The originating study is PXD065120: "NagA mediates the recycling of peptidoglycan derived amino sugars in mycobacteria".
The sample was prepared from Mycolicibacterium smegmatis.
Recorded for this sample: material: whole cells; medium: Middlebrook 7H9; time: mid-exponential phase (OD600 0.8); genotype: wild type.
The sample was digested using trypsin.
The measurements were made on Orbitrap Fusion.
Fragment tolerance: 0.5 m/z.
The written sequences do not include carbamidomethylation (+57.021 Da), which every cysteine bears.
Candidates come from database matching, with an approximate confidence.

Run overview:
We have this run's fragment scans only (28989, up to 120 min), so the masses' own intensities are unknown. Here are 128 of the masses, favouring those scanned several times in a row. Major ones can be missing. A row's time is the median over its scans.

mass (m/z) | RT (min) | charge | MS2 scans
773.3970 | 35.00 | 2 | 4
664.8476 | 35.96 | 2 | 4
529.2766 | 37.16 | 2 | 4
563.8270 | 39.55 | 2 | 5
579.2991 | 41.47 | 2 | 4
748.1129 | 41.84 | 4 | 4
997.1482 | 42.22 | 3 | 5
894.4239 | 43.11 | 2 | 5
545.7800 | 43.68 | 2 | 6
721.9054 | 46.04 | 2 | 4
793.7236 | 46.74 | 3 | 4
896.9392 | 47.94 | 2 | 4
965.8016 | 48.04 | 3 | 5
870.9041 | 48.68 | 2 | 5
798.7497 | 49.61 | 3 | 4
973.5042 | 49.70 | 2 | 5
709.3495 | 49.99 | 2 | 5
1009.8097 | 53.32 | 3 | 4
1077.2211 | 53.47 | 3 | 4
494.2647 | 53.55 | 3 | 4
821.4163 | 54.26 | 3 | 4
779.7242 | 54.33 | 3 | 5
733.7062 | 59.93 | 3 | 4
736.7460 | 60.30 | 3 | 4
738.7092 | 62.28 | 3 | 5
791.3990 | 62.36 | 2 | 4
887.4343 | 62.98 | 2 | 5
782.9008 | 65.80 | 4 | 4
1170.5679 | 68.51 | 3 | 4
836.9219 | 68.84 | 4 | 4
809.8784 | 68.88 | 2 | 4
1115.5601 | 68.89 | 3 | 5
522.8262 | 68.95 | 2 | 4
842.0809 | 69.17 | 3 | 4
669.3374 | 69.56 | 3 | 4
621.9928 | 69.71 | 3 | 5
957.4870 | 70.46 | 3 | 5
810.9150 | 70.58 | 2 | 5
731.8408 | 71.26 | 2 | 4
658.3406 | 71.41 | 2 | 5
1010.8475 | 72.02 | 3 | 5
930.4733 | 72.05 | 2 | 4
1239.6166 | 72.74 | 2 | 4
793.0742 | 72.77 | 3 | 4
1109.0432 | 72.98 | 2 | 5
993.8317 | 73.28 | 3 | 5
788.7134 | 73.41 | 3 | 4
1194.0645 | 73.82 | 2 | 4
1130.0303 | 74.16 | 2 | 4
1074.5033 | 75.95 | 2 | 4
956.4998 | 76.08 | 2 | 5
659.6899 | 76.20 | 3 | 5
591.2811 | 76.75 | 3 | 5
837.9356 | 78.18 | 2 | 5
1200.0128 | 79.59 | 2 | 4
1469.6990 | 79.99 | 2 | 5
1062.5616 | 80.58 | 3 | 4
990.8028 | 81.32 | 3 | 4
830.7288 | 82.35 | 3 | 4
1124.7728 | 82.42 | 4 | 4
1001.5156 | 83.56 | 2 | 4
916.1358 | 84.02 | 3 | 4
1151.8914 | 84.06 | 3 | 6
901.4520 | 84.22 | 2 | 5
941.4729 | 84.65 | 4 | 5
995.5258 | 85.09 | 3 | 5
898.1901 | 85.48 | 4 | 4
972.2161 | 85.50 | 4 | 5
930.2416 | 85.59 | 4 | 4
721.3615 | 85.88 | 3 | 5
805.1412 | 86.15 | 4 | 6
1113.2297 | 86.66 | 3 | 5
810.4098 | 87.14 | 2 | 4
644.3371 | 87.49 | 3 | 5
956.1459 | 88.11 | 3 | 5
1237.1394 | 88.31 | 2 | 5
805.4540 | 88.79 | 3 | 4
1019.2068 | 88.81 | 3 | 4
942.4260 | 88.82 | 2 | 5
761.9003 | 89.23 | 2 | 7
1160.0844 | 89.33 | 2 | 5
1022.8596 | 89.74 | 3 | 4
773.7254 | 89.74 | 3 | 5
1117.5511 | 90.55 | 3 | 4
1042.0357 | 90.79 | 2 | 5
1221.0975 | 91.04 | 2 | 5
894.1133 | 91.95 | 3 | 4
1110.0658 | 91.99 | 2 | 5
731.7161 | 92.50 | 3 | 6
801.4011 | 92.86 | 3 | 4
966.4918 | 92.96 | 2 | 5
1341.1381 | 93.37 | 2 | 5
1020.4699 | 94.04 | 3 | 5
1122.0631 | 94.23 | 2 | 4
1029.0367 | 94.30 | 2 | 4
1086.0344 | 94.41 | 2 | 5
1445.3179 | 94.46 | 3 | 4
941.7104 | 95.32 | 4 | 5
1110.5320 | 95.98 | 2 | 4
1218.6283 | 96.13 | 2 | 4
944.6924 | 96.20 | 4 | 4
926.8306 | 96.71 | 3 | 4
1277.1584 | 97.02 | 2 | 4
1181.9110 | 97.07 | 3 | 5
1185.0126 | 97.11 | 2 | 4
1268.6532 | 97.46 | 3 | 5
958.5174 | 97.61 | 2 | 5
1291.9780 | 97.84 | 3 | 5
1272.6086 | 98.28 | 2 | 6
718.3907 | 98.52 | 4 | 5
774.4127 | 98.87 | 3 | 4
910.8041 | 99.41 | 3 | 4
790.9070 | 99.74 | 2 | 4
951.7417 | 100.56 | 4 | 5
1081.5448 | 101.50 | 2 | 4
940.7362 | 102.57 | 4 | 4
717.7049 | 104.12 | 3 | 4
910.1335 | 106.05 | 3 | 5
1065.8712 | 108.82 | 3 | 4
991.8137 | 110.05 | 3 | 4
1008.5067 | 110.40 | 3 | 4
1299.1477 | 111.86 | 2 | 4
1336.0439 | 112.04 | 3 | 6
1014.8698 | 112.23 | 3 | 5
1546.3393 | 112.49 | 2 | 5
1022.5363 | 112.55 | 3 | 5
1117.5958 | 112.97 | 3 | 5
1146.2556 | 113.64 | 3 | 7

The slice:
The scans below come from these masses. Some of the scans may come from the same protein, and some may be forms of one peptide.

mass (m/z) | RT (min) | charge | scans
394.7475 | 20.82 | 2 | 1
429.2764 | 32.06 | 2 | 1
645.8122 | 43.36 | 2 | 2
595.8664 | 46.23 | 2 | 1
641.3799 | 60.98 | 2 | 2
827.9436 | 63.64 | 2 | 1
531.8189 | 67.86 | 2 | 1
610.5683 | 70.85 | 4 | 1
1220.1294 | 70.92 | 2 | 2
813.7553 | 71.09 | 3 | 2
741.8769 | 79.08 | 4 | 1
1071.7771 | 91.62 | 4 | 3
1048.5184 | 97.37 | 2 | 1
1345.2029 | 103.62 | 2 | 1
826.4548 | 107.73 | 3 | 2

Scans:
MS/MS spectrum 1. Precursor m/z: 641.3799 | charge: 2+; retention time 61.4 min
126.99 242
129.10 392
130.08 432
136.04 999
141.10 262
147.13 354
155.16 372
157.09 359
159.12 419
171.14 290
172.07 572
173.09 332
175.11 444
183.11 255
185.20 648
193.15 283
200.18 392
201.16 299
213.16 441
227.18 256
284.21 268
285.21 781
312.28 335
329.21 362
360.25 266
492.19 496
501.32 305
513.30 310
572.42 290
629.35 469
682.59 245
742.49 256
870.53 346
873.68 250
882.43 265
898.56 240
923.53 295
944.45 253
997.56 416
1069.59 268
Interpretation: IVAADVLVTAPGR, probability 99%
From: Starvation-sensing protein RspA (MSMEG_2909, A0QWE0)
Annotated peaks: [(185.20, "a2"), (175.11, "y1"), (213.16, "b2"), (329.21, "y3"), (157.09, "y1-H2O"), (501.32, "y5"), (1069.59, "y11"), (284.21, "b3"), (882.43, "b9"), (682.59, "b7")]

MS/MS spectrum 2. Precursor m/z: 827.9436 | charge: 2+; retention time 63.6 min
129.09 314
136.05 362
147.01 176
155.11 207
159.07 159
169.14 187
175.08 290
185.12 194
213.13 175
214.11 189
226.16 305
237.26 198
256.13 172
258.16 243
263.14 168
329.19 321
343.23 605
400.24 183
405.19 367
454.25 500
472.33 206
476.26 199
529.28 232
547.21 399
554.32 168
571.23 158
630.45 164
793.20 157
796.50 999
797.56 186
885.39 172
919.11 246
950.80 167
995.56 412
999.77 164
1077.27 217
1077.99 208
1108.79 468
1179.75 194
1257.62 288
Interpretation: AAFDAAIAQPGAVEPVK, probability 99%
From: Endoribonuclease L-PSP family protein (MSMEG_6875, A0R7D9)
Annotated peaks: [(796.50, "y8"), (343.23, "y3"), (454.25, "y4-H2O or y9-H2O^2"), (1108.79, "y11"), (995.56, "y10"), (547.21, "b6"), (405.19, "b4"), (129.09, "y1-H2O"), (529.28, "b6-H2O"), (472.33, "y4"), (476.26, "b5"), (1179.75, "y12"), (797.56, "y8 isotope"), (147.01, "y1"), (554.32, "y5-NH3")]

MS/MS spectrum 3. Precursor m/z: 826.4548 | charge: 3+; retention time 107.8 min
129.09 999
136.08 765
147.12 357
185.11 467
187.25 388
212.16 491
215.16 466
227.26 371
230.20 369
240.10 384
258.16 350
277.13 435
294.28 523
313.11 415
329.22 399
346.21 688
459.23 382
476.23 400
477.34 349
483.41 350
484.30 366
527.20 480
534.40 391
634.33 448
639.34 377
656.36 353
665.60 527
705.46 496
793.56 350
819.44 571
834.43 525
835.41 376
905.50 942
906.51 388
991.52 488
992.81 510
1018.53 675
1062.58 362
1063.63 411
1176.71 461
Interpretation: QTTYLLEKLQQLLAEAGTSLEK, probability 90%
From: Endoribonuclease L-PSP family protein (MSMEG_6875, A0R7D9)
Annotated peaks: [(129.09, "y1-H2O"), (905.50, "y9"), (136.08, "imm Y"), (1018.53, "y10"), (834.43, "y8"), (992.81, "y18^2"), (705.46, "y7"), (634.33, "y6"), (313.11, "b3-H2O"), (476.23, "y4"), (906.51, "y9 isotope"), (230.20, "b2"), (147.12, "y1")]

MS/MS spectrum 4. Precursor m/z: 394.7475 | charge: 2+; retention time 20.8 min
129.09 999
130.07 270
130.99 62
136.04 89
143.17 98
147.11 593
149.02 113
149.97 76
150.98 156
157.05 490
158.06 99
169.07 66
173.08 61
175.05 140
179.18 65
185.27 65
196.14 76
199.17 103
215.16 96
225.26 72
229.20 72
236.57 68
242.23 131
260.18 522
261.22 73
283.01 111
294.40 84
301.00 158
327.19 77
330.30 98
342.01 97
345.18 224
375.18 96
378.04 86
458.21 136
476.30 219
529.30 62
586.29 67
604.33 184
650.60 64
Interpretation: ALKTDIK, probability 98%
From: UPF0336 protein MSMEI_1304 (MSMEI_1304, I7FFY1)
Annotated peaks: [(129.09, "y1-H2O"), (147.11, "y1"), (260.18, "y2"), (157.05, "a2"), (476.30, "y4"), (604.33, "y5"), (458.21, "y4-H2O"), (242.23, "y2-H2O"), (375.18, "y3"), (586.29, "y5-H2O"), (529.30, "b5")]

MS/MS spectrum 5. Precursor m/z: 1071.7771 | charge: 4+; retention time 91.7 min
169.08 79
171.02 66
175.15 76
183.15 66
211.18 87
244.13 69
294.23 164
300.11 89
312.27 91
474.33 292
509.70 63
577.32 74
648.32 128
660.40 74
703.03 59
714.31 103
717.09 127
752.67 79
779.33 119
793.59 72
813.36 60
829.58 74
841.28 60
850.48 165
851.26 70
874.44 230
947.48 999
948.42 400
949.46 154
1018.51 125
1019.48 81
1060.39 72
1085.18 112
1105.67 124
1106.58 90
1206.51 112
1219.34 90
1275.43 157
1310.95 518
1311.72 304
Interpretation: AVQDYHPAHWNLATAADLGHPGLIAPLTFTSAPAMACNQR, probability 90%
From: MaoC-like dehydratase (MSMEI_6572, I7FVN2)
Annotated peaks: [(947.48, "y8"), (1310.95, "b25^2"), (948.42, "y8 isotope"), (474.33, "y8^2"), (850.48, "y7"), (1275.43, "b24^2"), (648.32, "y5"), (717.09, "b12^2"), (1018.51, "y9"), (1105.67, "y10"), (779.33, "y6"), (1206.51, "y11"), (1085.18, "b20^2"), (714.31, "b6"), (1106.58, "y10 isotope"), (752.67, "b13^2"), (175.15, "y1"), (660.40, "b11^2"), (171.02, "b2"), (509.70, "y9^2")]

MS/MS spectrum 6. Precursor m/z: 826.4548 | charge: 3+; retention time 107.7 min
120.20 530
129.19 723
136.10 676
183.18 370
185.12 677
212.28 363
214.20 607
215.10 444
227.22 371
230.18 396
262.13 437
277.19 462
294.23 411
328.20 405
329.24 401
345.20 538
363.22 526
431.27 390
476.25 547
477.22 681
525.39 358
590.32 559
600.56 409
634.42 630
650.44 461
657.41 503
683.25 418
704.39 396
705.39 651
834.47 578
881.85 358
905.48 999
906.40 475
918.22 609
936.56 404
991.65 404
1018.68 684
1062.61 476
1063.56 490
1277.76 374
Same precursor as scan 3 and at about the same time. Recurring here: scan 3's b2, y4, y6, y7, y8, y9 and y10.
Interpretation: QTTYLLEKLQQLLAEAGTSLEK, probability 90%
From: Endoribonuclease L-PSP family protein (MSMEG_6875, A0R7D9)
Annotated peaks: [(905.48, "y9"), (1018.68, "y10"), (477.22, "b4-NH3"), (136.10, "imm Y"), (705.39, "y7"), (634.42, "y6"), (834.47, "y8"), (590.32, "b5-NH3"), (476.25, "y4"), (906.40, "y9 isotope"), (230.18, "b2")]

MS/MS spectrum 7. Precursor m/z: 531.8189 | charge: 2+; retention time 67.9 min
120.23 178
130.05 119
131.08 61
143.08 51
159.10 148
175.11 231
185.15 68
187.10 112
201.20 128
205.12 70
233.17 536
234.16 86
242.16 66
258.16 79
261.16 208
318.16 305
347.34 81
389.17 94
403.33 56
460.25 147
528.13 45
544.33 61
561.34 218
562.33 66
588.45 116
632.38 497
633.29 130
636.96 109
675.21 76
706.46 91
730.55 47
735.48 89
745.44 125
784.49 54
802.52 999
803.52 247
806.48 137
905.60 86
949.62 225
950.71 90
Interpretation: IFGLATATIR, probability 99%
From: MaoC-like dehydratase (MSMEI_6572, I7FVN2)
Annotated peaks: [(802.52, "y8"), (233.17, "a2"), (632.38, "y6"), (318.16, "b3"), (803.52, "y8 isotope"), (175.11, "y1"), (949.62, "y9"), (561.34, "y5"), (261.16, "b2"), (120.23, "imm F"), (460.25, "y4"), (633.29, "y6 isotope"), (745.44, "y7"), (389.17, "y3"), (950.71, "y9 isotope"), (562.33, "y5 isotope"), (544.33, "y5-NH3"), (403.33, "a4"), (784.49, "y8-H2O")]

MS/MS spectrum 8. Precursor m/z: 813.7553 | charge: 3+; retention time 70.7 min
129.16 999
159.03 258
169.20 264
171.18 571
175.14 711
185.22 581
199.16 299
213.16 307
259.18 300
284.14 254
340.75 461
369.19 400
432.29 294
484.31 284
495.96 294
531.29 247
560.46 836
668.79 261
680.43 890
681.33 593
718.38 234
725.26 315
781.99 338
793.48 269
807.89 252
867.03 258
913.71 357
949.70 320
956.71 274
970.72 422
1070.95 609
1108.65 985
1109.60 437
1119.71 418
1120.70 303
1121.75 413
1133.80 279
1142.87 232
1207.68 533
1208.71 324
Interpretation: TPTSLNFDDLKVGEELPVHTAR, probability 99%
From: MaoC-like dehydratase (MSMEI_6572, I7FVN2)
Annotated peaks: [(1108.65, "y10"), (680.43, "y6"), (560.46, "y15^3"), (175.14, "y1"), (1070.95, "y19^2"), (171.18, "a2"), (1207.68, "y11"), (340.75, "y6^2"), (1109.60, "y10 isotope"), (970.72, "y17^2"), (369.19, "b4-H2O"), (913.71, "y16^2"), (1208.71, "y11 isotope"), (725.26, "y13^2"), (199.16, "b2"), (484.31, "y4"), (793.48, "y7"), (668.79, "y12^2"), (807.89, "precursor-H2O^3")]

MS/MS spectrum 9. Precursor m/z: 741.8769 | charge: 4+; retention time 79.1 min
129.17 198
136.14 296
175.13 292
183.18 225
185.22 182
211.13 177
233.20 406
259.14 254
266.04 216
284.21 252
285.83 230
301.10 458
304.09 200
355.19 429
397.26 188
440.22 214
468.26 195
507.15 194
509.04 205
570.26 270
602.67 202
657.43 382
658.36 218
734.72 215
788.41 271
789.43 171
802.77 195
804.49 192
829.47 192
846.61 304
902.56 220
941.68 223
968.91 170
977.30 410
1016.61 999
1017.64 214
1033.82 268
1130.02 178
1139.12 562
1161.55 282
Interpretation: FIYHKPLLAGDQLHAVMEIMSHEER, probability 90%
From: UPF0336 protein MSMEI_1304 (MSMEI_1304, I7FFY1)
Annotated peaks: [(977.30, "y17^2"), (233.20, "a2"), (657.43, "y5"), (846.61, "y14-H2O^2"), (136.14, "imm Y"), (175.13, "y1"), (1161.55, "y9"), (788.41, "y6"), (570.26, "y4"), (1033.82, "y18^2"), (285.83, "y4^2"), (941.68, "y16^2"), (902.56, "b16^2"), (734.72, "y12^2"), (304.09, "y2"), (789.43, "y6 isotope")]

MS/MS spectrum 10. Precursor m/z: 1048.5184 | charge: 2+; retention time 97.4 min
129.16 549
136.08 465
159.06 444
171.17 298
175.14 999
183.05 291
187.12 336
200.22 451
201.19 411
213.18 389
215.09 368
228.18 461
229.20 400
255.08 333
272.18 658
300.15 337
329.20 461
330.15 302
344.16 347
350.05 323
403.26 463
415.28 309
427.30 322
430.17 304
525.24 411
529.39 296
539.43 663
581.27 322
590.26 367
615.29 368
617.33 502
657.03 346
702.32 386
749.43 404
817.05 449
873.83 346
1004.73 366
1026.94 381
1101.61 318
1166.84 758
Interpretation: AVTDDEWLSENSPIPLGPR, probability 90%
From: Putative ESX-1 scaffolding and assembly protein SaeB (saeB, A0QNH5)
Annotated peaks: [(175.14, "y1"), (539.43, "y5"), (272.18, "y2 or b3"), (329.20, "y3"), (159.06, "imm W"), (749.43, "y7"), (171.17, "b2")]

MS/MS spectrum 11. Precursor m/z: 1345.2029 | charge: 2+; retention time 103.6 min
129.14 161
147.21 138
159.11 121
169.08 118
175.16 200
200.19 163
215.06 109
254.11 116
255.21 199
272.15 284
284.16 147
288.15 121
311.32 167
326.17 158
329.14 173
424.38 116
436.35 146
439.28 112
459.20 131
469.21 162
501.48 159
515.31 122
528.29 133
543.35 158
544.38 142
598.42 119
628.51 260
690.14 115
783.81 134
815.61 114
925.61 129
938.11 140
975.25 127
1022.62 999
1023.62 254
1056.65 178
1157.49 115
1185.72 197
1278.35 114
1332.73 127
Interpretation: GATVLTGGSAPSGPGFFYPPTVLSGVPR, probability 90%
From: [NADP+] succinate-semialdehyde dehydrogenase (MSMEG_2488, A0QV89)
Annotated peaks: [(1022.62, "y10"), (272.15, "y2"), (628.51, "y6"), (1023.62, "y10 isotope"), (175.16, "y1"), (255.21, "y2-NH3"), (1185.72, "y11"), (1056.65, "b13"), (329.14, "b4"), (311.32, "b4-H2O"), (129.14, "b2"), (543.35, "b6"), (938.11, "y18^2"), (925.61, "y9"), (1332.73, "y12"), (515.31, "y5"), (424.38, "b5-H2O"), (815.61, "b10")]

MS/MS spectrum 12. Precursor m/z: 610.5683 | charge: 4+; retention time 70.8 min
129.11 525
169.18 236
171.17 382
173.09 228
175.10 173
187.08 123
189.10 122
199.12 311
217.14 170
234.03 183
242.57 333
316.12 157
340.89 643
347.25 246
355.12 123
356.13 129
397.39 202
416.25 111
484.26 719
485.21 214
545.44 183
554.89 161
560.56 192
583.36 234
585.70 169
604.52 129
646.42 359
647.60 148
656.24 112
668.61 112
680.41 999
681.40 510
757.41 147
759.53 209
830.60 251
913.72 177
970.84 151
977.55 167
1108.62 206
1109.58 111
Same neutral mass as scan 8, in a different charge state and at about the same time. Shared peaks include scan 8's y4, y6, y6^2, y10, y12^2, y15^3, y16^2 and y17^2.
Interpretation: TPTSLNFDDLKVGEELPVHTAR, probability 99%
From: MaoC-like dehydratase (MSMEI_6572, I7FVN2)
Annotated peaks: [(680.41, "y6"), (484.26, "y4"), (340.89, "y6^2"), (681.40, "y6 isotope"), (171.17, "a2"), (242.57, "y4^2"), (199.12, "b2"), (347.25, "y3"), (583.36, "y5"), (485.21, "y4 isotope"), (759.53, "b14^2"), (1108.62, "y10"), (397.39, "y7^2 or y11-H2O^3"), (560.56, "y15^3"), (913.72, "y16^2"), (175.10, "y1"), (970.84, "y17^2"), (604.52, "y11^2"), (668.61, "y12^2"), (1109.58, "y10 isotope")]

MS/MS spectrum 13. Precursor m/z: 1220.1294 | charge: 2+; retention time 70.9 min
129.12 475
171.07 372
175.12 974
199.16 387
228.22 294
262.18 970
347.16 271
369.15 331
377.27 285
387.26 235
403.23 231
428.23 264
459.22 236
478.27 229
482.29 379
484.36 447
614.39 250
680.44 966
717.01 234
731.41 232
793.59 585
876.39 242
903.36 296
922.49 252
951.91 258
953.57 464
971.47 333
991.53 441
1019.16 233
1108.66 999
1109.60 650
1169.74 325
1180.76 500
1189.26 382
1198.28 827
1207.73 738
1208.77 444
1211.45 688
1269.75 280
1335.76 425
The same neutral mass as scan 12, at another charge and at about the same time. Shared peaks include scan 12's b2, y1, y3, y4, y6 and y10.
Interpretation: TPTSLNFDDLKVGEELPVHTAR, probability 99%
From: MaoC-like dehydratase (MSMEI_6572, I7FVN2)
Annotated peaks: [(1108.66, "y10"), (175.12, "y1"), (680.44, "y6"), (1207.73, "y11"), (1211.45, "precursor-H2O^2"), (1109.60, "y10 isotope"), (793.59, "y7"), (484.36, "y4"), (1208.77, "y11 isotope"), (991.53, "b9"), (1335.76, "y12"), (199.16, "b2"), (482.29, "b5-H2O"), (171.07, "a2"), (369.15, "b4-H2O"), (1169.74, "y21^2"), (228.22, "y2-H2O"), (347.16, "y3"), (922.49, "y8"), (614.39, "b6"), (876.39, "b8"), (387.26, "b4")]

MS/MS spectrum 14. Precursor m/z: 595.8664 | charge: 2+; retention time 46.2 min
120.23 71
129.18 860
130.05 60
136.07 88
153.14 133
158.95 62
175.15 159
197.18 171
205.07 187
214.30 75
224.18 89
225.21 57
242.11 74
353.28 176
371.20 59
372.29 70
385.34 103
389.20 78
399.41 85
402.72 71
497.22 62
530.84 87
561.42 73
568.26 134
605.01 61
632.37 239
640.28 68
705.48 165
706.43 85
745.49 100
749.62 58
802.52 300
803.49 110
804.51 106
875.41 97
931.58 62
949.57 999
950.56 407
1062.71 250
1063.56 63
Compared with scan 7, the neutral mass is about 128.10 Da heavier. The peaks in common include that scan's y1, y5, y6, y7, y8 and y9.
Interpretation: KIFGLATATIR, probability 99%
From: MaoC-like dehydratase (MSMEI_6572, I7FVN2)
Annotated peaks: [(949.57, "y9"), (950.56, "y9 isotope"), (802.52, "y8"), (1062.71, "y10"), (632.37, "y6"), (175.15, "y1"), (803.49, "y8 isotope"), (745.49, "y7"), (224.18, "b2-H2O"), (214.30, "a2"), (242.11, "b2"), (561.42, "y5"), (120.23, "imm F"), (1063.56, "y10 isotope"), (931.58, "y9-H2O")]

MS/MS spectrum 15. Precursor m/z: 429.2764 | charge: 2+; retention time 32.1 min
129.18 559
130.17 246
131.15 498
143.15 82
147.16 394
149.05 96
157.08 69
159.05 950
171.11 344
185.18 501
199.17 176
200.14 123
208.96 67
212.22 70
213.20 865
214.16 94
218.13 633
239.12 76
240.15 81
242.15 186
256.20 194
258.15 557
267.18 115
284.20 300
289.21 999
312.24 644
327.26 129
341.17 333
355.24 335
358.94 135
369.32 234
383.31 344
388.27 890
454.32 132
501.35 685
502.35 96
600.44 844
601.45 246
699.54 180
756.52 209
Interpretation: TGVVIVAAK, probability 99%
From: MaoC-like dehydratase (MSMEI_6572, I7FVN2)
Annotated peaks: [(289.21, "y3"), (159.05, "b2"), (388.27, "y4"), (600.44, "y6"), (501.35, "y5"), (218.13, "y2"), (129.18, "y1-H2O"), (258.15, "b3"), (131.15, "a2"), (147.16, "y1"), (601.45, "y6 isotope"), (756.52, "y8"), (699.54, "y7"), (502.35, "y5 isotope"), (240.15, "b3-H2O")]

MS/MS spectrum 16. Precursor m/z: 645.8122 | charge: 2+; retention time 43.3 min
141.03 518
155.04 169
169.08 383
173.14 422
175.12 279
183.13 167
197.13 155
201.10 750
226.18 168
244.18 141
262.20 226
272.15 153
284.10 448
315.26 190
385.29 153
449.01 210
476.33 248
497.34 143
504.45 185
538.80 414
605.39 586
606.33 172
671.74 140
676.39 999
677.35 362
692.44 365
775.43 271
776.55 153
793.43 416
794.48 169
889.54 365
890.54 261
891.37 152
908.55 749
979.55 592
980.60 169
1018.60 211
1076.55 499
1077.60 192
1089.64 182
Interpretation: [+42.0106]-TAPADTSTLESR, probability 99%
From: MaoC-like dehydratase (MSMEI_6572, I7FVN2)
Annotated peaks: [(908.55, "y8"), (979.55, "y9"), (605.39, "y5"), (1076.55, "y10"), (284.10, "a3"), (793.43, "y7"), (538.80, "y10^2"), (692.44, "y6"), (175.12, "y1"), (775.43, "y7-H2O"), (262.20, "y2"), (1077.60, "y10 isotope"), (504.45, "y4"), (606.33, "y5 isotope"), (794.48, "y7 isotope"), (980.60, "y9 isotope"), (197.13, "b2-H2O"), (776.55, "y7-H2O isotope"), (244.18, "y2-H2O")]

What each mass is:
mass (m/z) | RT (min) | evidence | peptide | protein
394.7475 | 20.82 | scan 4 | ALKTDIK | UPF0336 protein MSMEI_1304 (I7FFY1)
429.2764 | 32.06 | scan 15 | TGVVIVAAK | MaoC-like dehydratase (I7FVN2)
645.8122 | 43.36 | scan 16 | [+42.0106]-TAPADTSTLESR | MaoC-like dehydratase (I7FVN2)
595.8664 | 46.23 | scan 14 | KIFGLATATIR | MaoC-like dehydratase (I7FVN2)
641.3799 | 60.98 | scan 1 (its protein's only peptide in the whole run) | IVAADVLVTAPGR | Starvation-sensing protein RspA (A0QWE0) (rests on one peptide)
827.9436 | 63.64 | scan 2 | AAFDAAIAQPGAVEPVK | Endoribonuclease L-PSP family protein (A0R7D9)
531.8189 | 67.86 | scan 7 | IFGLATATIR | MaoC-like dehydratase (I7FVN2)
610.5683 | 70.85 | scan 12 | TPTSLNFDDLKVGEELPVHTAR | MaoC-like dehydratase (I7FVN2)
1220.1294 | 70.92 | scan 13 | TPTSLNFDDLKVGEELPVHTAR | MaoC-like dehydratase (I7FVN2)
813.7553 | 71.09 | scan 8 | TPTSLNFDDLKVGEELPVHTAR | MaoC-like dehydratase (I7FVN2)
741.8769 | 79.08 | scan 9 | FIYHKPLLAGDQLHAVMEIMSHEER | UPF0336 protein MSMEI_1304 (I7FFY1)
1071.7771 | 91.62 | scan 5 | AVQDYHPAHWNLATAADLGHPGLIAPLTFTSAPAMACNQR | MaoC-like dehydratase (I7FVN2)
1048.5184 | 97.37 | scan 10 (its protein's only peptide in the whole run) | AVTDDEWLSENSPIPLGPR | saeB (rests on one peptide)
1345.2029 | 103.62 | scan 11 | GATVLTGGSAPSGPGFFYPPTVLSGVPR | [NADP+] succinate-semialdehyde dehydrogenase (A0QV89)
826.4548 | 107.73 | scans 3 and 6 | QTTYLLEKLQQLLAEAGTSLEK | Endoribonuclease L-PSP family protein (A0R7D9)

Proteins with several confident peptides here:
- Scans 2, 3 and 6: 2 peptides of Endoribonuclease L-PSP family protein (MSMEG_6875, A0R7D9). These scans cover residues 60-81 and 311-327 of its 376 residues.
- Scans 4 and 9: 2 peptides of UPF0336 protein MSMEI_1304 (MSMEI_1304, I7FFY1). These scans cover residues 2-8 and 91-115 of its 169 residues.
- Scans 5, 7, 8, 12, 13, 14, 15 and 16: 6 peptides of MaoC-like dehydratase (MSMEI_6572, I7FVN2). These scans cover residues 2-13, 37-76, 202-223, 317-325 and 330-340 of its 342 residues.